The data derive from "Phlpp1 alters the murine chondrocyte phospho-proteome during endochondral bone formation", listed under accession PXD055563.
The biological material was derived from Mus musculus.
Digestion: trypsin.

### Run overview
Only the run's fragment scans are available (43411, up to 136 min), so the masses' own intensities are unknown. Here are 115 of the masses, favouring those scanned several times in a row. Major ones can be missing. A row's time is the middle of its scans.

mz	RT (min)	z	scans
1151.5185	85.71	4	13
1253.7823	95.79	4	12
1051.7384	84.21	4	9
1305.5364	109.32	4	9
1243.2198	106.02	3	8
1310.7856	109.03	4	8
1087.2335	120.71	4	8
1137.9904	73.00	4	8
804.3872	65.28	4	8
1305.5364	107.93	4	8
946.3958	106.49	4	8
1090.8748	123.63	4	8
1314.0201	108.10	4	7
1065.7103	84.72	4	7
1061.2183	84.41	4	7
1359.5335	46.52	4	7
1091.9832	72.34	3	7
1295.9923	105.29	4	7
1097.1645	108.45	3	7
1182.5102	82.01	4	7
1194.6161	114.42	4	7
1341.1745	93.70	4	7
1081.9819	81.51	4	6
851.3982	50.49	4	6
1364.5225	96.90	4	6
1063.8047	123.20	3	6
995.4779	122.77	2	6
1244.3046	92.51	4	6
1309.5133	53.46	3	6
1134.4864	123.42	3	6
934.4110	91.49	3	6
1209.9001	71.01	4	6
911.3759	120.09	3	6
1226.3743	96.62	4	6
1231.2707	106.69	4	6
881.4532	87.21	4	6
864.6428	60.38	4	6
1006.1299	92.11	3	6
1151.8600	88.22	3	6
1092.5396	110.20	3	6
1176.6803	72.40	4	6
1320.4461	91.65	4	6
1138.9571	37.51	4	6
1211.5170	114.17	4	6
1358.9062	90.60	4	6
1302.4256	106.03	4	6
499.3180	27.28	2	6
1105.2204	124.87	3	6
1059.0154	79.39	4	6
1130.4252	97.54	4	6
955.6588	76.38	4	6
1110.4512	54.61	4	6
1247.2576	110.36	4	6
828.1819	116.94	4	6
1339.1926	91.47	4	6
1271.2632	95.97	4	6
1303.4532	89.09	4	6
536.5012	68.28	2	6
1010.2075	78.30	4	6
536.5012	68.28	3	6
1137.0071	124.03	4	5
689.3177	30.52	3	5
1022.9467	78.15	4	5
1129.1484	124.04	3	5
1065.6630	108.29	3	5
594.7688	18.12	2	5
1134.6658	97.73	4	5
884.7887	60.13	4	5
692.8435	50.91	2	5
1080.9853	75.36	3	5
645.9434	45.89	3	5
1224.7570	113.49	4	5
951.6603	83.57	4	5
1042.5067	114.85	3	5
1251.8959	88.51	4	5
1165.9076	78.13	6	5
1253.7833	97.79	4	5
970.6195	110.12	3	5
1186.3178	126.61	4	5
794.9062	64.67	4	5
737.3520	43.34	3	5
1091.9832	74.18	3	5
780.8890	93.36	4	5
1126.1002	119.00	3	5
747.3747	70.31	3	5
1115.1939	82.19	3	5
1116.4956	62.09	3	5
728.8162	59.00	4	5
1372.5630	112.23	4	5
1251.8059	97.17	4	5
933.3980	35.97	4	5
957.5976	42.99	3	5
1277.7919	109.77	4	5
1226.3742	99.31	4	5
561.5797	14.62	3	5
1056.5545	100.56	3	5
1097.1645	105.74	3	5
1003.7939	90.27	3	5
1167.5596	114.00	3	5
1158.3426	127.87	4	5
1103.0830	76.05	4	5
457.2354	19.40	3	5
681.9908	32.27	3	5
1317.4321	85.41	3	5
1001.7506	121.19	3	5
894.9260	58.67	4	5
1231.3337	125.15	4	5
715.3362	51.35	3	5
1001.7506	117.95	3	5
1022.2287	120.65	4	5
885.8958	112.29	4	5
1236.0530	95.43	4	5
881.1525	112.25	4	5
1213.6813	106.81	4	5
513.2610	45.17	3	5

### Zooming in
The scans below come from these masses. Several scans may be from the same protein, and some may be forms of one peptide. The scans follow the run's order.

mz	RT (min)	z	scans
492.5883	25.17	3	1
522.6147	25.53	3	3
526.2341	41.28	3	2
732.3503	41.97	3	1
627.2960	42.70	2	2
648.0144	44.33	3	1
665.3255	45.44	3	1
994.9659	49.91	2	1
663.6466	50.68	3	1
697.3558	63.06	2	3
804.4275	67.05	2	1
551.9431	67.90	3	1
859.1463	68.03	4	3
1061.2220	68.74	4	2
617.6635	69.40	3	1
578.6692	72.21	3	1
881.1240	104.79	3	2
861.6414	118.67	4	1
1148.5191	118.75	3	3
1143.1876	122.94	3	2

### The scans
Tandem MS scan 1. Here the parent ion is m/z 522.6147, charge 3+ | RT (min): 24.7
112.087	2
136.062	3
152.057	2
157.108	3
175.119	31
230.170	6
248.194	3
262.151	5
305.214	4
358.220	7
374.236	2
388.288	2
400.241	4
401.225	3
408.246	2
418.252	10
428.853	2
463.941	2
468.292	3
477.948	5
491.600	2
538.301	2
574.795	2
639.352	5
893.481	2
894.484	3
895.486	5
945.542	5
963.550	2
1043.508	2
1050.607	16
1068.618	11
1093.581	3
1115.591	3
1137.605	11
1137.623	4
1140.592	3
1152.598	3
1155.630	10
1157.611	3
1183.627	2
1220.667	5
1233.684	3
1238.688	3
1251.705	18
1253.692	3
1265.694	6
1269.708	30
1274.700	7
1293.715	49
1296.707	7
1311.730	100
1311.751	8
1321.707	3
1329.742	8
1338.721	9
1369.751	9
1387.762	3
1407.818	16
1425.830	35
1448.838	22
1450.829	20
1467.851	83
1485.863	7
Matched peaks: 175.119 is y(1) +R; 418.252 is y(3) +SR; 574.795 is b(4)++; 157.108 is y(1)-H2O; 400.241 is y(3)-H2O; 401.225 is y(3)-NH3; 468.292 is b(3)-H3PO4++; 1050.607 is b(4)-H3PO4; 1137.623 is b(5)-H3PO4; 112.087 is R-NH3 immonium; 305.214 is whole tag
Peptide call: [TMTpro]-S[Phospho]K[TMTpro]EDSRR (high)

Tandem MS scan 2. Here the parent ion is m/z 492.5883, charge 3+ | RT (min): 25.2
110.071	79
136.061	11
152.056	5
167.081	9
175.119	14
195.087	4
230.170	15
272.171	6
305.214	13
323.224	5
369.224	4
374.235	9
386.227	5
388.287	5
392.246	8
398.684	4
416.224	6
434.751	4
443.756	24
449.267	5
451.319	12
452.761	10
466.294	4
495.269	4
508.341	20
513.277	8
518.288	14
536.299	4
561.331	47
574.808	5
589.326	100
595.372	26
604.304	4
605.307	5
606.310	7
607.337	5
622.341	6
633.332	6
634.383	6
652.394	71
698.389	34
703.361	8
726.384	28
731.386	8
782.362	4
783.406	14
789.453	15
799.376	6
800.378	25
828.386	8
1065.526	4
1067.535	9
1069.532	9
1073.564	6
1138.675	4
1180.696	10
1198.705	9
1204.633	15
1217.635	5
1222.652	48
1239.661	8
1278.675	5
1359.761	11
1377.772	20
Matched peaks: 451.319 is y(1) +K[TMTpro]; 508.341 is y(2) +G; 595.372 is y(3) +S; 652.394 is y(4) +G; 789.453 is y(5) +H; 392.246 is b(1) +[TMTpro]-S; 449.267 is b(2) +G; 634.383 is y(4)-H2O; 386.227 is y(5)-H2O++; 518.288 is b(3)-H3PO4; 589.326 is b(4)-H3PO4; 726.384 is b(5)-H3PO4; 783.406 is b(6)-H3PO4; 195.087 is internal HG; 110.071 is H immonium; 305.214 is whole tag
Peptide call: [TMTpro]-SGS[Phospho]AHGSGK[TMTpro] (very high)

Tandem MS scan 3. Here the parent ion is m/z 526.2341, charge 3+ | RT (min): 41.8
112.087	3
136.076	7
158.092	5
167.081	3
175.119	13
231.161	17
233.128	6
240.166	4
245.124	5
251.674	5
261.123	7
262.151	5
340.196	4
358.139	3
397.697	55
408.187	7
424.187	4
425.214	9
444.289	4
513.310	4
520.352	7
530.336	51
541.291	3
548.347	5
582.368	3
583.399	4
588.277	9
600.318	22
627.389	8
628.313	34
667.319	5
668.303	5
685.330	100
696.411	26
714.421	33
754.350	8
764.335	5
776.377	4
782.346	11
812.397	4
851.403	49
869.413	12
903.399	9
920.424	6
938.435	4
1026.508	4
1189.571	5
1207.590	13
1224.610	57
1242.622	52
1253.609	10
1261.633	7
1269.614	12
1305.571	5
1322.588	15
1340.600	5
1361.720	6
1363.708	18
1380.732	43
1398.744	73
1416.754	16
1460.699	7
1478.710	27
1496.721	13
Matched peaks: 175.119 is y(1) +R; 262.151 is y(2) +S; 425.214 is y(3) +Y; 588.277 is y(4) +Y; 685.330 is y(5) +P; 231.161 is b(1)++ +[TMTpro]-R; 628.313 is b(2) +S[Phospho]; 158.092 is y(1)-NH3; 245.124 is y(2)-NH3; 408.187 is y(3)-NH3; 667.319 is y(5)-H2O; 668.303 is y(5)-NH3; 754.350 is y(6)-H3PO4; 851.403 is y(7)-H3PO4; 530.336 is b(2)-H3PO4; 627.389 is b(3)-H3PO4; 397.697 is b(4)-H3PO4++; 600.318 is a(2); 233.128 is internal PY-CO; 261.123 is internal PY; 424.187 is internal PYY; 112.087 is R-NH3 immonium; 136.076 is Y immonium
Peptide call: [TMTpro]-RS[Phospho]PS[Phospho]PYYSR (very high)

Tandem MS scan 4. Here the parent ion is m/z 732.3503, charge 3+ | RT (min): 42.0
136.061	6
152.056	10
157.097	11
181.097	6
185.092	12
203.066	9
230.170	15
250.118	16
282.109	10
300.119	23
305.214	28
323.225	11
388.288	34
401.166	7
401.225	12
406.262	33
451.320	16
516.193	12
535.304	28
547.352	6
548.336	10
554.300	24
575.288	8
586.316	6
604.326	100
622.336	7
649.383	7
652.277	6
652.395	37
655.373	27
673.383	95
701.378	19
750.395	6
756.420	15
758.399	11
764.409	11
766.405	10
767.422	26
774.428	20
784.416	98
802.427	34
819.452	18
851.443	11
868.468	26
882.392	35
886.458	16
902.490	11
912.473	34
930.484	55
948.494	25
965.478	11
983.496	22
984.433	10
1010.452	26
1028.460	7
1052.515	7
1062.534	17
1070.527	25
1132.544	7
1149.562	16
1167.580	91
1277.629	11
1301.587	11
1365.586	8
Matched peaks: 652.395 is y(3) +K[TMTpro]NS; 767.422 is y(4) +D; 868.468 is y(5) +T; 983.496 is y(6) +D; 1070.527 is y(7) +S; 1167.580 is y(8) +P; 406.262 is b(1) +[TMTpro]-T; 535.304 is b(2) +E; 1028.460 is b(6); 203.066 is y(2)-NH3; 750.395 is y(4)-NH3; 851.443 is y(5)-NH3; 965.478 is y(6)-H2O; 1052.515 is y(7)-H2O; 1149.562 is y(8)-H2O; 575.288 is y(8)-H2O++; 1277.629 is y(9)-H2O; 604.326 is b(3)-H3PO4; 701.378 is b(4)-H3PO4; 802.427 is b(5)-H3PO4; 882.392 is b(5)-H2O; 930.484 is b(6)-H3PO4; 1010.452 is b(6)-H2O; 157.097 is internal PS-CO; 185.092 is internal PS; 282.109 is internal PSD-H2O; 300.119 is internal PSD; 401.166 is internal PSDT; 516.193 is internal PSDTD; 547.352 is internal K[TMTpro]N; 548.336 is internal DK[TMTpro]; 649.383 is internal TDK[TMTpro]; 764.409 is internal DTDK[TMTpro]; 948.494 is internal PSDTDK[TMTpro]; 305.214 is whole tag
Peptide call: [TMTpro]-TES[Phospho]PTQPSDTDK[TMTpro]NS (high) or [TMTpro]-TESPT[Phospho]QPSDTDK[TMTpro]NS (very low)

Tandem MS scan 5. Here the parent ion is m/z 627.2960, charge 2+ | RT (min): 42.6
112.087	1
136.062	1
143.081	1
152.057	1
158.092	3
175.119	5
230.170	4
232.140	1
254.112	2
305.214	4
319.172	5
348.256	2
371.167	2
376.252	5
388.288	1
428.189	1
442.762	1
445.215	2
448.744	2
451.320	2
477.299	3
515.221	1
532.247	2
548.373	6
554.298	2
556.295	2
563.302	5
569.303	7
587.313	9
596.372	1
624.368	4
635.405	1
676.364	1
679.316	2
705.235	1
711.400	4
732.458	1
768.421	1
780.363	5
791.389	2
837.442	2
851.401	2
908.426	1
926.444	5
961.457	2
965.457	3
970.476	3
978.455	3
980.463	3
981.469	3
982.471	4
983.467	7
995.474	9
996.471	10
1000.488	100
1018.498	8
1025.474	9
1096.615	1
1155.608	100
Matched peaks: 175.119 is y(1) +R; 232.140 is y(2) +G; 319.172 is y(3) +S; 376.252 is b(1) +[TMTpro]-A; 477.299 is b(2) +T; 624.368 is b(3) +F; 711.400 is b(4) +S; 768.421 is b(5) +G; 158.092 is y(1)-NH3; 445.215 is y(5)-H3PO4; 532.247 is y(6)-H3PO4; 679.316 is y(7)-H3PO4; 780.363 is y(8)-H3PO4; 837.442 is b(6)-H3PO4; 348.256 is a(1); 596.372 is a(3); 112.087 is R-NH3 immonium; 305.214 is whole tag
Peptide call: [TMTpro]-ATFSGS[Phospho]SGR (high)

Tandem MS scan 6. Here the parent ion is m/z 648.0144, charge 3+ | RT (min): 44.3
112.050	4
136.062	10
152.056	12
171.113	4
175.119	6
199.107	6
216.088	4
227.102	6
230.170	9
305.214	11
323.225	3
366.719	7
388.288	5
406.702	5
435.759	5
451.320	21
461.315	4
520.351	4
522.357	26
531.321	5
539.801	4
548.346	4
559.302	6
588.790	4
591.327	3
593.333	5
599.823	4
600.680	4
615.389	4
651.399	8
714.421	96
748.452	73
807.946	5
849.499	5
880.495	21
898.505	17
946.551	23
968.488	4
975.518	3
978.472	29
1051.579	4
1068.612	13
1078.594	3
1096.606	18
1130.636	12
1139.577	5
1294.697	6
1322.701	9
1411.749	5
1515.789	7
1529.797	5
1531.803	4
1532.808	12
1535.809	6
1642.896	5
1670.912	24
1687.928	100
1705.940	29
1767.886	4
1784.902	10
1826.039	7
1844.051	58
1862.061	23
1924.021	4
Matched peaks: 451.320 is y(1) +K[TMTpro]; 522.357 is y(2) +A; 651.399 is y(3) +E; 748.452 is y(4) +P; 849.499 is y(5) +T; 946.551 is y(6) +P; 1130.636 is y(8) +PS; 461.315 is b(1) +[TMTpro]-R; 548.346 is b(2) +S; 406.702 is b(4)++ +PS[Phospho]; 531.321 is b(2)-NH3; 714.421 is b(4)-H3PO4; 898.505 is b(6)-H3PO4; 978.472 is b(6)-H2O; 1096.606 is b(8)-H3PO4; 588.790 is b(8)-H2O++; 1322.701 is b(10)-H3PO4; 520.351 is a(2); 171.113 is internal PT-CO; 199.107 is internal PT; 227.102 is internal PE; 305.214 is whole tag
Peptide call: [TMTpro]-RSPS[Phospho]PSPTPEAK[TMTpro] (very high)

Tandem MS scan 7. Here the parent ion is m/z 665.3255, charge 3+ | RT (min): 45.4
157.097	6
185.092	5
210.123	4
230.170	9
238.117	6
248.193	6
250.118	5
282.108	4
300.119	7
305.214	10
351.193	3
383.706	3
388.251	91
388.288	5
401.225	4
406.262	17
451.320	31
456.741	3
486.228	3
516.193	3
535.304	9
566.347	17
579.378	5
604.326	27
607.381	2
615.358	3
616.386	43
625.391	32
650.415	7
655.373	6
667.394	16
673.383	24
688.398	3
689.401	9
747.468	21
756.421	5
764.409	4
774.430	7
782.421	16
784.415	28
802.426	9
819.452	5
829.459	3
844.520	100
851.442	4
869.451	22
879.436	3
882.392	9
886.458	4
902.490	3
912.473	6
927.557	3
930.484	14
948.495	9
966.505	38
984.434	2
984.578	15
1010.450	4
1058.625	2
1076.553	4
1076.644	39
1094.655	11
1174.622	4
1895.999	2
Compared with scan 4, the neutral mass is about 201.07 Da lighter. The peaks in common include that scan's b(1) and b(2). Moved by the same mass: that scan's y(3) to 451.320 (y(1) here), y(4) to 566.347 (y(2) here), y(5) to 667.394 (y(3) here), y(6) to 782.421 (y(4) here), y(7) to 869.451 (y(5) here).
Matched peaks: 451.320 is y(1) +K[TMTpro]; 566.347 is y(2) +D; 667.394 is y(3) +T; 782.421 is y(4) +D; 869.451 is y(5) +S; 966.505 is y(6) +P; 406.262 is b(1) +[TMTpro]-T; 535.304 is b(2) +E; 764.409 is y(4)-H2O; 851.442 is y(5)-H2O; 948.495 is y(6)-H2O; 1076.553 is y(7)-H2O; 604.326 is b(3)-H3PO4; 802.426 is b(5)-H3PO4; 882.392 is b(5)-H2O; 930.484 is b(6)-H3PO4; 1010.450 is b(6)-H2O; 282.108 is internal PSD-H2O; 300.119 is internal PSD; 516.193 is internal PSDTD; 305.214 is whole tag
Peptide call: [TMTpro]-TES[Phospho]PTQPSDTDK[TMTpro] (very high)

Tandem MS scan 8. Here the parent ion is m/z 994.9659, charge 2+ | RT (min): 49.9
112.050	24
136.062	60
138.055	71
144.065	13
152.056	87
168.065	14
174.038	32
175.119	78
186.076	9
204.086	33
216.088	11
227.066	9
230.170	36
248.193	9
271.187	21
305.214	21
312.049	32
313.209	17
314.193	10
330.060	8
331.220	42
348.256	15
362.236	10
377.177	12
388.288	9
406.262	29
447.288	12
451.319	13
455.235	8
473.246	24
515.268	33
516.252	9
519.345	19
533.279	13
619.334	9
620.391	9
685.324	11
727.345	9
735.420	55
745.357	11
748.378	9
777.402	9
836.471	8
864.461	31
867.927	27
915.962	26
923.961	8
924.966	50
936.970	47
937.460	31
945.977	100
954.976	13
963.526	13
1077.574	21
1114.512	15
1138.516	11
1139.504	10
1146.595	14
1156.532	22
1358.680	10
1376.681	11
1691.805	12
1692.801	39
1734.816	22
Matched peaks: 175.119 is y(1) +R; 331.220 is y(2) +R; 533.279 is y(4) +SD; 745.357 is y(6) +PD; 406.262 is b(1) +[TMTpro]-T; 519.345 is b(2) +L; 620.391 is b(3) +T; 735.420 is b(4) +D; 864.461 is b(5) +E; 963.526 is b(6) +V; 1077.574 is b(7) +N; 313.209 is y(2)-H2O; 314.193 is y(2)-NH3; 515.268 is y(4)-H2O; 516.252 is y(4)-NH3; 727.345 is y(6)-H2O; 1156.532 is y(10)-H3PO4; 1146.595 is b(8)-H3PO4; 1358.680 is b(10)-H3PO4; 836.471 is a(5); 945.977 is precursor-H3PO4++; 305.214 is whole tag
Peptide call: [TMTpro]-TLTDEVNS[Phospho]PDSDRR (high)

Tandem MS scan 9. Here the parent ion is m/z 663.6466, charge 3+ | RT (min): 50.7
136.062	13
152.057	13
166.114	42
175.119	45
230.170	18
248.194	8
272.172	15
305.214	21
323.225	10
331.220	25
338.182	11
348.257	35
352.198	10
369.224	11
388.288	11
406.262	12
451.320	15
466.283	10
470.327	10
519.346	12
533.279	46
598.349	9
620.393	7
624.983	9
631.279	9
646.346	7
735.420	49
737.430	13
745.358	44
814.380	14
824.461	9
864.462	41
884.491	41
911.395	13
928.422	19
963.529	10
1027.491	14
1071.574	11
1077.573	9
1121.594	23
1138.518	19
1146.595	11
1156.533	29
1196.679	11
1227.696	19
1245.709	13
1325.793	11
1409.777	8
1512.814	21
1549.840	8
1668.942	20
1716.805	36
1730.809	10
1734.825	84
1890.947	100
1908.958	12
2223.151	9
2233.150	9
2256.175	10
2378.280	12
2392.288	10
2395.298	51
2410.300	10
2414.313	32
Same neutral mass as scan 8, in a different charge state. Recurring here: that scan's b(4), b(5), b(6), b(7), y(1), y(2), y(4) and y(6).
Matched peaks: 175.119 is y(1) +R; 331.220 is y(2) +R; 166.114 is y(2)++; 533.279 is y(4) +SD; 745.358 is y(6) +PD; 406.262 is b(1) +[TMTpro]-T; 519.346 is b(2) +L; 620.393 is b(3) +T; 735.420 is b(4) +D; 864.462 is b(5) +E; 963.529 is b(6) +V; 1077.573 is b(7) +N; 631.279 is y(5)-NH3; 814.380 is y(7)-H3PO4; 928.422 is y(8)-H3PO4; 1027.491 is y(9)-H3PO4; 1156.533 is y(10)-H3PO4; 1146.595 is b(8)-H3PO4; 305.214 is whole tag
Peptide call: [TMTpro]-TLTDEVNS[Phospho]PDSDRR (very high)

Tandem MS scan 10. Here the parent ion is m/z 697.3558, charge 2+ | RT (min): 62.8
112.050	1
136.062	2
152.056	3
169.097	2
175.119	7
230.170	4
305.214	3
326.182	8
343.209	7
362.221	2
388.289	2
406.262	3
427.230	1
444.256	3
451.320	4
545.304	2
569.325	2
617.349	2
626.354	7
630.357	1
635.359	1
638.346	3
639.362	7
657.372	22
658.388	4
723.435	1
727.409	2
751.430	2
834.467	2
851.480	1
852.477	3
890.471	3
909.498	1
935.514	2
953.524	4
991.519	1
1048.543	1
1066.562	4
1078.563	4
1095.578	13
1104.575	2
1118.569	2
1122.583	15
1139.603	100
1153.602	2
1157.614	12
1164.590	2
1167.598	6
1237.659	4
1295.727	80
Matched peaks: 175.119 is y(1) +R; 343.209 is y(3) +PA; 444.256 is y(4) +T; 545.304 is y(5) +T; 658.388 is y(6) +L; 406.262 is b(1) +[TMTpro]-T; 569.325 is b(2) +Y; 326.182 is y(3)-NH3; 427.230 is y(4)-NH3; 727.409 is y(7)-H3PO4; 890.471 is y(8)-H3PO4; 638.346 is b(3)-H3PO4; 751.430 is b(4)-H3PO4; 852.477 is b(5)-H3PO4; 953.524 is b(6)-H3PO4; 305.214 is whole tag
Peptide call: [TMTpro]-TYS[Phospho]LTTPAR (high)

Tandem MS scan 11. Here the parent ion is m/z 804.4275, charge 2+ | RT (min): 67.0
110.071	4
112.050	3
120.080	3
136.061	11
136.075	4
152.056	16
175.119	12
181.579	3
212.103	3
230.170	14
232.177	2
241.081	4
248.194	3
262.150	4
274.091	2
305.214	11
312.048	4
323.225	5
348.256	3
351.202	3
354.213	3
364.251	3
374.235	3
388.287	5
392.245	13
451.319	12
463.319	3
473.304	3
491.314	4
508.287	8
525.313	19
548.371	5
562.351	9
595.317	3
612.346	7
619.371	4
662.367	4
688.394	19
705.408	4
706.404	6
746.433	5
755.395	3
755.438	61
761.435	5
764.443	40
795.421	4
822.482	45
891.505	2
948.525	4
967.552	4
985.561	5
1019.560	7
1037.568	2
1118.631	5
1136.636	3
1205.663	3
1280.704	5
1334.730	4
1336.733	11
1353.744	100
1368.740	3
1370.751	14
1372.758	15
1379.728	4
Matched peaks: 175.119 is y(1) +R; 525.313 is y(5); 612.346 is y(6) +S; 822.482 is y(8) +PL; 392.245 is b(1) +[TMTpro]-S; 491.314 is b(2) +V; 562.351 is b(3) +A; 619.371 is b(4) +G; 354.213 is y(3)-NH3; 508.287 is y(5)-NH3; 595.317 is y(6)-NH3; 891.505 is y(9)-H3PO4; 948.525 is y(10)-H3PO4; 1019.560 is y(11)-H3PO4; 1118.631 is y(12)-H3PO4; 473.304 is b(2)-H2O; 688.394 is b(5)-H3PO4; 985.561 is b(8)-H3PO4; 364.251 is a(1); 463.319 is a(2); 755.438 is precursor-H3PO4++; 795.421 is precursor-H2O++; 351.202 is internal PGPV; 305.214 is whole tag
Peptide call: [TMTpro]-SVAGS[Phospho]PLSPGPVR (very high)

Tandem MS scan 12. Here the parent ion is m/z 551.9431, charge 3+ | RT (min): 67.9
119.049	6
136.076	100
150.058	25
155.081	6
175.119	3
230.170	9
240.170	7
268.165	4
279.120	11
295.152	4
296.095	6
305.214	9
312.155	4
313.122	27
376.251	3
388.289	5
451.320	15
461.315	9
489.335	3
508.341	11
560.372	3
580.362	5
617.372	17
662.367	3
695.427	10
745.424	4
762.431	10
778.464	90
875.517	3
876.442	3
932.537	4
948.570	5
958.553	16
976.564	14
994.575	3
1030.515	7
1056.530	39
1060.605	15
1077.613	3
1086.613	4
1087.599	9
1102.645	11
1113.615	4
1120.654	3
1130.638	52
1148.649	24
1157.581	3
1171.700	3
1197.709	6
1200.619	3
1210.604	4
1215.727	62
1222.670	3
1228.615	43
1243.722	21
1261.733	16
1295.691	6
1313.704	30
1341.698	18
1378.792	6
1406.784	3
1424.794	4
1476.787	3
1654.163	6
Matched peaks: 150.058 is y(1) +M; 313.122 is y(2) +Y; 461.315 is b(1) +[TMTpro]-R; 695.427 is b(3) +PH; 876.442 is b(4) +T[Phospho]; 1228.615 is b(8); 1341.698 is b(9) +I; 778.464 is b(4)-H3PO4; 875.517 is b(5)-H3PO4; 976.564 is b(6)-H3PO4; 1056.530 is b(6)-H2O; 1130.638 is b(8)-H3PO4; 1210.604 is b(8)-H2O; 1243.722 is b(9)-H3PO4; 1406.784 is b(10)-H3PO4; 1200.619 is a(8); 1313.704 is a(9); 155.081 is internal PG; 268.165 is internal PGI; 136.076 is Y immonium; 305.214 is whole tag
Peptide call: [TMTpro]-RPHT[Phospho]PTPGIYM (very high)

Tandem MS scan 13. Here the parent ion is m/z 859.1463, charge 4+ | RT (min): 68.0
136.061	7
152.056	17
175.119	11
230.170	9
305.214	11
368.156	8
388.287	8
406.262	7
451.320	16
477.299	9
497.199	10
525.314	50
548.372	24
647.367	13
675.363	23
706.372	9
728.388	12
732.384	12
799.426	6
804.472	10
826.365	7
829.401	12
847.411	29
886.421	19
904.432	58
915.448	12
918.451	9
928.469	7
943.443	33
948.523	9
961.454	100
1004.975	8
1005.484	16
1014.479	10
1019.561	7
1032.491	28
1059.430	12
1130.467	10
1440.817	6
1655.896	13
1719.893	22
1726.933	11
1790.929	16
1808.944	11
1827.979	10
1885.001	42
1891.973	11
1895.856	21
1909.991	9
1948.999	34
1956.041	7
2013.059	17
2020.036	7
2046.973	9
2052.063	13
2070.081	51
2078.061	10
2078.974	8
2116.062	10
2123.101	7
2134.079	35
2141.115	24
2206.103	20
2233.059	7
Matched peaks: 175.119 is y(1) +R; 525.314 is y(5); 2046.973 is y(21); 406.262 is b(1) +[TMTpro]-T; 477.299 is b(2) +A; 1059.430 is b(8); 1130.467 is b(9) +A; 804.472 is y(8)-H3PO4; 948.523 is y(10)-H3PO4; 1019.561 is y(11)-H3PO4; 1719.893 is y(18)-H3PO4; 1790.929 is y(19)-H3PO4; 1891.973 is y(20)-H3PO4; 1948.999 is y(21)-H3PO4; 2020.036 is y(22)-H3PO4; 2134.079 is y(24)-H3PO4; 675.363 is b(4)-H3PO4; 732.384 is b(5)-H3PO4; 847.411 is b(6)-H3PO4; 904.432 is b(7)-H3PO4; 961.454 is b(8)-H3PO4; 1032.491 is b(9)-H3PO4; 305.214 is whole tag
Peptide call: [TMTpro]-TAS[Phospho]EGDGGAAGGAGTAGGRPM[Oxidation]SVAGSPLS[Phospho]PGPVR selected as M+1 (high) or [TMTpro]-TAS[Phospho]EGDGGAAGGAGTAGGRPM[Oxidation]SVAGS[Phospho]PLSPGPVR selected as M+1 (very low)

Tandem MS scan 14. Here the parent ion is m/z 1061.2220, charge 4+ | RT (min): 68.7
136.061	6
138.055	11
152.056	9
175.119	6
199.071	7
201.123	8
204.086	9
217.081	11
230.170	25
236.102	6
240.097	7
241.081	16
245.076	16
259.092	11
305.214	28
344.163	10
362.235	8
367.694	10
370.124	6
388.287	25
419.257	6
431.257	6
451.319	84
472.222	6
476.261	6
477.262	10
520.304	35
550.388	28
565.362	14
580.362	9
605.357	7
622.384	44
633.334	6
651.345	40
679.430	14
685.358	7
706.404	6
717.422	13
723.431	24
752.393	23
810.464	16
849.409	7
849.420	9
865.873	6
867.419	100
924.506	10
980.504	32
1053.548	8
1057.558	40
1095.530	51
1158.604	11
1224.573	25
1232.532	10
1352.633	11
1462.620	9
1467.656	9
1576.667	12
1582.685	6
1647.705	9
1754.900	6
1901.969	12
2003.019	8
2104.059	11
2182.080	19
Matched peaks: 451.319 is y(1) +K[TMTpro]; 565.362 is y(2) +N; 622.384 is y(3) +G; 723.431 is y(4) +T; 810.464 is y(5) +S; 924.506 is y(6) +N; 1053.548 is y(7) +E; 1901.969 is y(12); 2003.019 is y(13) +T; 2104.059 is y(14) +T; 362.235 is b(1) +[TMTpro]-G; 419.257 is b(2) +G; 520.304 is b(3) +T; 651.345 is b(4) +M; 752.393 is b(5) +T; 867.419 is b(6) +D; 980.504 is b(7) +L; 1095.530 is b(8) +D; 1224.573 is b(9) +E; 1352.633 is b(10) +Q; 1467.656 is b(11) +D; 1582.685 is b(12) +D; 605.357 is y(3)-NH3; 706.404 is y(4)-NH3; 633.334 is b(4)-H2O; 849.409 is b(6)-H2O; 199.071 is internal TD-H2O; 217.081 is internal TD; 245.076 is internal DE; 305.214 is whole tag
Peptide call: [TMTpro]-GGTMTDLDEQDDES[Phospho]METTGK[TMTpro]DEDENSTGNK[TMTpro] (high) or [TMTpro]-GGTMTDLDEQDDESMET[Phospho]TGK[TMTpro]DEDENSTGNK[TMTpro] (very low)

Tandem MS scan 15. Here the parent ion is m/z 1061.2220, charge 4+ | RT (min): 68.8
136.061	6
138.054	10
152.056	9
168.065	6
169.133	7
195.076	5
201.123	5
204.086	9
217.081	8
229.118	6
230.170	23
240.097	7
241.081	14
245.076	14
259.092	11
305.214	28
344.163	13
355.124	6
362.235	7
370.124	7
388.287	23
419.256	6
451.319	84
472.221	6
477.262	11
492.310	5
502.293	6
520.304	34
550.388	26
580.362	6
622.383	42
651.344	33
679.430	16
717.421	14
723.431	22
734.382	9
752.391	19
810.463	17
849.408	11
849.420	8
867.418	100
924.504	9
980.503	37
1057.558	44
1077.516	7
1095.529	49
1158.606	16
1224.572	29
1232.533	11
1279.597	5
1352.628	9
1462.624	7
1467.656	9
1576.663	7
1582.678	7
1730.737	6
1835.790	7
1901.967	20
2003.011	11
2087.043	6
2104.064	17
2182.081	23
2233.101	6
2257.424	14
The same precursor as scan 14 and at about the same time. The peaks in common include scan 14's y(1), y(3), y(4), y(5), y(6), y(12), y(13) and y(14).
Matched peaks: 451.319 is y(1) +K[TMTpro]; 622.383 is y(3) +GN; 723.431 is y(4) +T; 810.463 is y(5) +S; 924.504 is y(6) +N; 1901.967 is y(12); 2003.011 is y(13) +T; 2104.064 is y(14) +T; 2233.101 is y(15) +E; 362.235 is b(1) +[TMTpro]-G; 419.256 is b(2) +G; 520.304 is b(3) +T; 651.344 is b(4) +M; 752.391 is b(5) +T; 867.418 is b(6) +D; 980.503 is b(7) +L; 1095.529 is b(8) +D; 1224.572 is b(9) +E; 1352.628 is b(10) +Q; 1467.656 is b(11) +D; 1582.678 is b(12) +D; 1279.597 is y(9)-H2O; 2087.043 is y(14)-NH3; 502.293 is b(3)-H2O; 734.382 is b(5)-H2O; 849.408 is b(6)-H2O; 1077.516 is b(8)-H2O; 492.310 is a(3); 201.123 is internal DL-CO; 217.081 is internal TD; 229.118 is internal DL; 245.076 is internal DE; 305.214 is whole tag
Peptide call: [TMTpro]-GGTMTDLDEQDDES[Phospho]METTGK[TMTpro]DEDENSTGNK[TMTpro] (high) or [TMTpro]-GGTMTDLDEQDDESMET[Phospho]TGK[TMTpro]DEDENSTGNK[TMTpro] (very low)

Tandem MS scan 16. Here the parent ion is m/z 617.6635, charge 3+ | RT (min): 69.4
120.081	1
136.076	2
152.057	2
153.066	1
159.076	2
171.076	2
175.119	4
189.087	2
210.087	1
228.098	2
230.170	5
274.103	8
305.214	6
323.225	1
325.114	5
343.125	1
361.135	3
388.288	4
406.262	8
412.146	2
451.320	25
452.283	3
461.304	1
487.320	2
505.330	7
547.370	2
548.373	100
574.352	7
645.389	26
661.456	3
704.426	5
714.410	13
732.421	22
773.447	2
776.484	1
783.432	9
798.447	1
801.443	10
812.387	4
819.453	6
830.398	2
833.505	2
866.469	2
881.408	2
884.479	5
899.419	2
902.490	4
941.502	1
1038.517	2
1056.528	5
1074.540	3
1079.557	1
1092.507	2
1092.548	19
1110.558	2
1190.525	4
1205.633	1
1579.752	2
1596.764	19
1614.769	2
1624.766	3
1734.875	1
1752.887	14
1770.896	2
Matched peaks: 451.320 is y(1) +K[TMTpro]; 548.373 is y(2) +P; 661.456 is y(3) +L; 776.484 is y(4) +D; 833.505 is y(5) +G; 406.262 is b(1) +[TMTpro]-T; 505.330 is b(2) +V; 830.398 is b(5) +S[Phospho]AS; 1190.525 is b(9); 487.320 is b(2)-H2O; 574.352 is b(3)-H3PO4; 645.389 is b(4)-H3PO4; 732.421 is b(5)-H3PO4; 812.387 is b(5)-H2O; 819.453 is b(6)-H3PO4; 899.419 is b(6)-H2O; 1092.548 is b(9)-H3PO4; 1205.633 is b(10)-H3PO4; 159.076 is internal AS; 171.076 is internal ST-H2O; 189.087 is internal ST; 274.103 is internal TGD; 361.135 is internal STGD; 305.214 is whole tag
Peptide call: [TMTpro]-TVS[Phospho]ASSTGDLPK[TMTpro] (very high)

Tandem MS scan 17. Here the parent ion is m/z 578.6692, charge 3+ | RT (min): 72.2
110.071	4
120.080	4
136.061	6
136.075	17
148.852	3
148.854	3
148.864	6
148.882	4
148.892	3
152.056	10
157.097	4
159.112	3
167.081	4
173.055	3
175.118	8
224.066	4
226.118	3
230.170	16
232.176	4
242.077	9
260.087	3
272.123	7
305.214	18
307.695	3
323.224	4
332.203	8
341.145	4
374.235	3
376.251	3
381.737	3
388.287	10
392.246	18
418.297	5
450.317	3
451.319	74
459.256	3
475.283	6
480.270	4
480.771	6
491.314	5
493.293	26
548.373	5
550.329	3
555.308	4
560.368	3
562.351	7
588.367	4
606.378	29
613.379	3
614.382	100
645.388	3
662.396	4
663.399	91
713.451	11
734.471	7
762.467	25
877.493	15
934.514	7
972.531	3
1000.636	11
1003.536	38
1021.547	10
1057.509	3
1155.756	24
Matched peaks: 451.319 is y(1) +K[TMTpro]; 614.382 is y(2) +Y; 307.695 is y(2)++; 713.451 is y(3) +V; 972.531 is y(6) +DGS; 392.246 is b(1) +[TMTpro]-S; 493.293 is b(2) +T; 606.378 is b(3) +I; 663.399 is b(4) +G; 762.467 is b(5) +V; 877.493 is b(6) +D; 934.514 is b(7) +G; 1021.547 is b(8) +S; 475.283 is b(2)-H2O; 588.367 is b(3)-H2O; 645.388 is b(4)-H2O; 1003.536 is b(8)-H2O; 734.471 is a(5); 157.097 is internal GV; 173.055 is internal DG; 242.077 is internal DGS-H2O; 260.087 is internal DGS; 272.123 is internal GVD; 136.075 is Y immonium; 305.214 is whole tag
Peptide call: [TMTpro]-STIGVDGSVYK[TMTpro] (very high)

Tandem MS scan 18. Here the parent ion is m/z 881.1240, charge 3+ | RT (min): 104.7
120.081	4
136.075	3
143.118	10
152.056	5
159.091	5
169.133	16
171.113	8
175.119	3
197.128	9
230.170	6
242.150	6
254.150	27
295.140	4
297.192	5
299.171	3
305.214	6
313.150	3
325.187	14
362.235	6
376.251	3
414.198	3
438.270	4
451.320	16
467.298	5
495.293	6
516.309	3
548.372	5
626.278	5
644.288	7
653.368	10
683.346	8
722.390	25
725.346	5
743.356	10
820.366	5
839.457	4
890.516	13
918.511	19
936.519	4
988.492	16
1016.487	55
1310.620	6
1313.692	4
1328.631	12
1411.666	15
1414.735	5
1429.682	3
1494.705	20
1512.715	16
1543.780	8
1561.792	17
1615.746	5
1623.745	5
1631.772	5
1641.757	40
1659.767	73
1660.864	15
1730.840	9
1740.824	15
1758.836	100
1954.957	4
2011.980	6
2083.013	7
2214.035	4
Matched peaks: 362.235 is b(1) +[TMTpro]-G; 516.309 is b(3) +PG; 653.368 is b(4) +H; 820.366 is b(5) +S[Phospho]; 1016.487 is b(7) +PV; 1328.631 is b(10) +PSQ; 1429.682 is b(11) +T; 1659.767 is b(13) +TE; 1758.836 is b(14) +V; 1954.957 is b(16) +PV; 2011.980 is b(17) +G; 2083.013 is b(18) +A; 722.390 is b(5)-H3PO4; 918.511 is b(7)-H3PO4; 1310.620 is b(10)-H2O; 1411.666 is b(11)-H2O; 1512.715 is b(12)-H2O; 1561.792 is b(13)-H3PO4; 1641.757 is b(13)-H2O; 1660.864 is b(14)-H3PO4; 1740.824 is b(14)-H2O; 988.492 is a(7); 1631.772 is a(13); 1730.840 is a(14); 143.118 is internal LG-CO; 169.133 is internal PV-CO; 171.113 is internal LG; 197.128 is internal PV; 242.150 is internal GAL; 254.150 is internal PVG; 295.140 is internal PSQ-H2O; 299.171 is internal GALG; 313.150 is internal PSQ; 325.187 is internal PVGA; 414.198 is internal PSQT; 438.270 is internal PVGAL; 495.293 is internal PVGALG; 644.288 is internal PSQTTE; 305.214 is whole tag
Peptide call: [TMTpro]-GPGHS[Phospho]PVPSQTTEVPVGALGIAVS (very high)

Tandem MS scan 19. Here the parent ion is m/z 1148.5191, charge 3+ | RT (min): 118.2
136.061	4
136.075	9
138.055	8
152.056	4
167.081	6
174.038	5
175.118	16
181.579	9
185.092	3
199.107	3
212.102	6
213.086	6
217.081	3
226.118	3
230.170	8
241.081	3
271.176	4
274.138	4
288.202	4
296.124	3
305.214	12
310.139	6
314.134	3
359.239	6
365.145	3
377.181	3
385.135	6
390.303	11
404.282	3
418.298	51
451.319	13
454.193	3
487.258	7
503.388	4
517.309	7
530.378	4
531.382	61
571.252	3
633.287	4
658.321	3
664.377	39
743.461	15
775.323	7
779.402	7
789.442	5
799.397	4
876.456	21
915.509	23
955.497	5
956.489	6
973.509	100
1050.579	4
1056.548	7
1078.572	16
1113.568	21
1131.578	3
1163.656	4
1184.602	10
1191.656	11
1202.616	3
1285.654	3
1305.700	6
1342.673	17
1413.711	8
Matched peaks: 175.118 is y(1) +R; 288.202 is y(2) +L; 359.239 is y(3) +A; 517.309 is y(5) +SA; 664.377 is y(6) +F; 779.402 is y(7) +D; 876.456 is y(8) +P; 973.509 is y(9) +P; 487.258 is y(9)++; 1131.578 is y(11) +GT; 1202.616 is y(12) +A; 418.298 is b(1) +[TMTpro]-L; 531.382 is b(2) +L; 743.461 is b(4) +PN[Deamidated]; 915.509 is b(6) +GD; 271.176 is y(2)-NH3; 955.497 is y(9)-H2O; 956.489 is y(9)-NH3; 1056.548 is y(10)-H2O; 1113.568 is y(11)-H2O; 1184.602 is y(12)-H2O; 1285.654 is y(13)-H2O; 1342.673 is y(14)-H2O; 1413.711 is y(15)-H2O; 390.303 is a(1); 503.388 is a(2); 167.081 is internal PS-H2O; 185.092 is internal PS; 199.107 is internal TP; 213.086 is internal PN[Deamidated]; 217.081 is internal SE; 296.124 is internal PSE-H2O; 310.139 is internal PPD; 314.134 is internal PSE; 377.181 is internal FSAA; 385.135 is internal PN[Deamidated]GD; 136.075 is Y immonium; 305.214 is whole tag
Peptide call: [TMTpro]-LLPN[Deamidated]GDY[Phospho]LNM[Oxidation]S[Phospho]PSEAGTAGTPPDFSAALR (high)

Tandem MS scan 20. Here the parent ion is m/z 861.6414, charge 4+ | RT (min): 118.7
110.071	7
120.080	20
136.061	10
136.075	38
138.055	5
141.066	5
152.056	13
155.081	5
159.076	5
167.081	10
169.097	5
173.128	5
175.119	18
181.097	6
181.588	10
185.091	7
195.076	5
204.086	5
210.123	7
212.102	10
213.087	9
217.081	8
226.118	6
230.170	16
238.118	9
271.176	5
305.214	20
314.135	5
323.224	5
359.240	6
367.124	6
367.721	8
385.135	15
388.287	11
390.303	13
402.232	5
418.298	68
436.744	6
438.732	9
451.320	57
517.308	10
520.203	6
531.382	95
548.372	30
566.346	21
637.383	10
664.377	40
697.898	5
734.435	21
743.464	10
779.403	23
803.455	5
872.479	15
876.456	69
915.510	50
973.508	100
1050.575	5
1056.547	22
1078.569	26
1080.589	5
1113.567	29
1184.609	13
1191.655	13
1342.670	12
Same neutral mass as scan 19, in a different charge state and at about the same time. Shared peaks include scan 19's b(6), y(1), y(3), y(5), y(6), y(7), y(8) and y(9).
Matched peaks: 175.119 is y(1) +R; 359.240 is y(3) +AL; 517.308 is y(5) +SA; 664.377 is y(6) +F; 779.403 is y(7) +D; 876.456 is y(8) +P; 438.732 is y(8)++; 973.508 is y(9) +P; 418.298 is b(1) +[TMTpro]-L; 531.382 is b(2) +L; 743.464 is b(4) +PN[Deamidated]; 915.510 is b(6) +GD; 271.176 is y(2)-NH3; 1056.547 is y(10)-H2O; 1113.567 is y(11)-H2O; 1184.609 is y(12)-H2O; 1342.670 is y(14)-H2O; 390.303 is a(1); 141.066 is internal GT-H2O; 159.076 is internal GT; 167.081 is internal PS-H2O; 185.091 is internal PS; 213.087 is internal PN[Deamidated]; 217.081 is internal SE; 314.135 is internal PSE; 385.135 is internal PN[Deamidated]GD; 120.080 is F immonium; 136.075 is Y immonium; 305.214 is whole tag
Peptide call: [TMTpro]-LLPN[Deamidated]GDY[Phospho]LNM[Oxidation]S[Phospho]PSEAGTAGTPPDFSAALR (high)

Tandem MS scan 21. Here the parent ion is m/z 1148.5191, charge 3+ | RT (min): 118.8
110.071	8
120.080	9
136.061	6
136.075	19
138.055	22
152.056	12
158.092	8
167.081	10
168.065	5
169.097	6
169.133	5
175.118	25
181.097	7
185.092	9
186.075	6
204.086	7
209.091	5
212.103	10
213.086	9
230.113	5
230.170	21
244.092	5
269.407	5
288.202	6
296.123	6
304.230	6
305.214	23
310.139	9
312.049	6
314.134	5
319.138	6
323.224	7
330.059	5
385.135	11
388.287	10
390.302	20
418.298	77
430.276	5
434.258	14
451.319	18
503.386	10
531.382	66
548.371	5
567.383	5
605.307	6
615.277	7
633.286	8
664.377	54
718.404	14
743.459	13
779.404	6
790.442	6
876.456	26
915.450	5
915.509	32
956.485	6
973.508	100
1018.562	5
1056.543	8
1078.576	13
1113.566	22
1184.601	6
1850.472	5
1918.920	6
Same precursor as scan 19. Recurring here: that scan's b(4), b(6), y(1), y(2), y(6), y(7), y(8) and y(9).
Matched peaks: 175.118 is y(1) +R; 288.202 is y(2) +L; 430.276 is y(4) +AA; 664.377 is y(6) +FS; 779.404 is y(7) +D; 876.456 is y(8) +P; 973.508 is y(9) +P; 418.298 is b(1) +[TMTpro]-L; 531.382 is b(2) +L; 743.459 is b(4) +PN[Deamidated]; 915.509 is b(6) +GD; 158.092 is y(1)-NH3; 956.485 is y(9)-NH3; 1056.543 is y(10)-H2O; 1113.566 is y(11)-H2O; 1184.601 is y(12)-H2O; 390.302 is a(1); 503.386 is a(2); 167.081 is internal PS-H2O; 185.092 is internal PS; 212.103 is internal AGT-H2O; 213.086 is internal PN[Deamidated]; 230.113 is internal AGT; 296.123 is internal PSE-H2O; 310.139 is internal PPD; 314.134 is internal PSE; 385.135 is internal PN[Deamidated]GD; 615.277 is internal PPDFSA; 120.080 is F immonium; 136.075 is Y immonium; 305.214 is whole tag
Peptide call: [TMTpro]-LLPN[Deamidated]GDY[Phospho]LNM[Oxidation]S[Phospho]PSEAGTAGTPPDFSAALR (high)

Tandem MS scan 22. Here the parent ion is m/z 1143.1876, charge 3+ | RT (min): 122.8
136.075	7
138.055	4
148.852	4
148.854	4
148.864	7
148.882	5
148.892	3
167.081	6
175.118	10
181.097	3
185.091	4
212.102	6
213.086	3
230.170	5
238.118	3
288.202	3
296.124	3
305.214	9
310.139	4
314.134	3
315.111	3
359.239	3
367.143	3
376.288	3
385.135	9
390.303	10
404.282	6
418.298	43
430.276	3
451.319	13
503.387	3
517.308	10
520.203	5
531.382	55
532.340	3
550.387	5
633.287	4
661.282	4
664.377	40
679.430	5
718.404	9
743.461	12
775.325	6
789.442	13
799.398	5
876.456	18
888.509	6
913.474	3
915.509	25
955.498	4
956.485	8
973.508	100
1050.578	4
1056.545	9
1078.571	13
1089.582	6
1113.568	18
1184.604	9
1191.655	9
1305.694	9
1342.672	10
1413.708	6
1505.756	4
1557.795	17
Compared with scan 19, the neutral mass is about 15.99 Da lighter. Shared peaks include that scan's b(6), y(1), y(2), y(3), y(5), y(6), y(8) and y(9).
Matched peaks: 175.118 is y(1) +R; 288.202 is y(2) +L; 359.239 is y(3) +A; 430.276 is y(4) +A; 517.308 is y(5) +S; 664.377 is y(6) +F; 876.456 is y(8) +PD; 973.508 is y(9) +P; 418.298 is b(1) +[TMTpro]-L; 531.382 is b(2) +L; 743.461 is b(4) +PN[Deamidated]; 915.509 is b(6) +GD; 955.498 is y(9)-H2O; 956.485 is y(9)-NH3; 1056.545 is y(10)-H2O; 1113.568 is y(11)-H2O; 1184.604 is y(12)-H2O; 1342.672 is y(14)-H2O; 1413.708 is y(15)-H2O; 390.303 is a(1); 503.387 is a(2); 167.081 is internal PS-H2O; 185.091 is internal PS; 213.086 is internal PN[Deamidated]; 296.124 is internal PSE-H2O; 310.139 is internal PPD; 314.134 is internal PSE; 385.135 is internal PN[Deamidated]GD; 136.075 is Y immonium; 305.214 is whole tag
Peptide call: [TMTpro]-LLPN[Deamidated]GDY[Phospho]LNMS[Phospho]PSEAGTAGTPPDFSAALR (high)

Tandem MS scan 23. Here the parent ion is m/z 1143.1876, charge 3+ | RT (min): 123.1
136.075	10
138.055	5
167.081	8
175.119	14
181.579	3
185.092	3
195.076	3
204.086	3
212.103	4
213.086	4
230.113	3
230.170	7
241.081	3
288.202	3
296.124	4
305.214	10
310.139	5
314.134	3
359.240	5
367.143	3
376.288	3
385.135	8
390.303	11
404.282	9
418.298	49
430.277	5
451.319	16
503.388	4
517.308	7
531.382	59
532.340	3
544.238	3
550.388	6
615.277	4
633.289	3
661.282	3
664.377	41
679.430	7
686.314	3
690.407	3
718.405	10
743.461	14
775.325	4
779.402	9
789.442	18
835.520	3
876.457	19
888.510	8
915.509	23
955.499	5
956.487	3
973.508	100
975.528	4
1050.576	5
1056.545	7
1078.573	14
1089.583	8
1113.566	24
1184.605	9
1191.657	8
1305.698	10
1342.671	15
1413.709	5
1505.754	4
The same precursor as scan 22 and at about the same time. The peaks in common include that scan's y(1), y(2), y(3), y(4), y(5), y(6), y(8) and y(9).
Matched peaks: 175.119 is y(1) +R; 288.202 is y(2) +L; 359.240 is y(3) +A; 430.277 is y(4) +A; 517.308 is y(5) +S; 664.377 is y(6) +F; 779.402 is y(7) +D; 876.457 is y(8) +P; 973.508 is y(9) +P; 418.298 is b(1) +[TMTpro]-L; 531.382 is b(2) +L; 743.461 is b(4) +PN[Deamidated]; 915.509 is b(6) +GD; 955.499 is y(9)-H2O; 956.487 is y(9)-NH3; 1056.545 is y(10)-H2O; 1113.566 is y(11)-H2O; 1184.605 is y(12)-H2O; 1342.671 is y(14)-H2O; 1413.709 is y(15)-H2O; 390.303 is a(1); 503.388 is a(2); 167.081 is internal PS-H2O; 185.092 is internal PS; 212.103 is internal AGT-H2O; 213.086 is internal PN[Deamidated]; 230.113 is internal AGT; 296.124 is internal PSE-H2O; 310.139 is internal PPD; 314.134 is internal PSE; 385.135 is internal PN[Deamidated]GD; 544.238 is internal PPDFS; 615.277 is internal PPDFSA; 136.075 is Y immonium; 305.214 is whole tag
Peptide call: [TMTpro]-LLPN[Deamidated]GDY[Phospho]LNMS[Phospho]PSEAGTAGTPPDFSAALR (moderate) or [TMTpro]-LLPNGDY[Phospho]LNMSPSEAGTAGT[Phospho]PPDFSAALR selected as M+1 (very low)

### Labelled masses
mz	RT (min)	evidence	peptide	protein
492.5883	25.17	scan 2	[TMTpro]-SGS[Phospho]AHGSGK[TMTpro]	Tra2b
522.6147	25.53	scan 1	[TMTpro]-S[Phospho]K[TMTpro]EDSRR	Tra2b
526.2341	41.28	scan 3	[TMTpro]-RS[Phospho]PS[Phospho]PYYSR	Tra2b (or a close relative)
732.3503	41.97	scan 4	[TMTpro]-TES[Phospho]PTQPSDTDK[TMTpro]NS (site uncertain)	Utp15
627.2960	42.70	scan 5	[TMTpro]-ATFSGS[Phospho]SGR	Irs2
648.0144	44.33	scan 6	[TMTpro]-RSPS[Phospho]PSPTPEAK[TMTpro]	Smarcc2
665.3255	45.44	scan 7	[TMTpro]-TES[Phospho]PTQPSDTDK[TMTpro]	Utp15
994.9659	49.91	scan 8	[TMTpro]-TLTDEVNS[Phospho]PDSDRR	Smarcc2
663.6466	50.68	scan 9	[TMTpro]-TLTDEVNS[Phospho]PDSDRR	Smarcc2
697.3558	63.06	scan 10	[TMTpro]-TYS[Phospho]LTTPAR	Irs2
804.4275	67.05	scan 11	[TMTpro]-SVAGS[Phospho]PLSPGPVR	Irs2
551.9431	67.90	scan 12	[TMTpro]-RPHT[Phospho]PTPGIYM	Tra2b
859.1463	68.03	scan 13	[TMTpro]-TAS[Phospho]EGDGGAAGGAGTAGGRPM[Oxidation]SVAGSPLS[Phospho]PGPVR selected as M+1 (site uncertain)	Irs2
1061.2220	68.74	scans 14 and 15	[TMTpro]-GGTMTDLDEQDDES[Phospho]METTGK[TMTpro]DEDENSTGNK[TMTpro] (site uncertain)	Smarcc2
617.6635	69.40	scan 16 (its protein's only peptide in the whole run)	[TMTpro]-TVS[Phospho]ASSTGDLPK[TMTpro]	Srpk2 (rests on one peptide)
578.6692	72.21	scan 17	[TMTpro]-STIGVDGSVYK[TMTpro]	Hk2
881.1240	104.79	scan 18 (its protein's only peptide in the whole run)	[TMTpro]-GPGHS[Phospho]PVPSQTTEVPVGALGIAVS	Il4r (rests on one peptide)
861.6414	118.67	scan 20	[TMTpro]-LLPN[Deamidated]GDY[Phospho]LNM[Oxidation]S[Phospho]PSEAGTAGTPPDFSAALR	Irs2
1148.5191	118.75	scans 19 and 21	[TMTpro]-LLPN[Deamidated]GDY[Phospho]LNM[Oxidation]S[Phospho]PSEAGTAGTPPDFSAALR	Irs2
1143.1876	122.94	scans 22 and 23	[TMTpro]-LLPN[Deamidated]GDY[Phospho]LNMS[Phospho]PSEAGTAGTPPDFSAALR	Irs2

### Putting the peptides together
- Scans 1, 2, 3 and 12: 4 peptides of Transformer-2 protein homolog beta (Tra2b, P62996). These scans cover residues 20-28, 39-45, 198-208 and 263-271 of its 288 residues. 1 of the peptides could also come from a close relative.
- Scans 4 and 7: 2 peptides of U3 small nucleolar RNA-associated protein 15 homolog (Utp15, Q8C7V3). These scans cover residues 515-528 of its 528 residues.
- Scans 5, 10, 11, 13, 19, 20, 21, 22 and 23: 5 peptides of Insulin receptor substrate 2 (Irs2, P81122). These scans cover residues 360-393, 571-579, 599-607 and 752-780 of its 1321 residues.
- Scans 6, 8, 9, 14 and 15: 3 peptides of SWI/SNF complex subunit SMARCC2 (Smarcc2, Q6PDG5). These scans cover residues 276-289, 301-312 and 374-403 of its 1213 residues.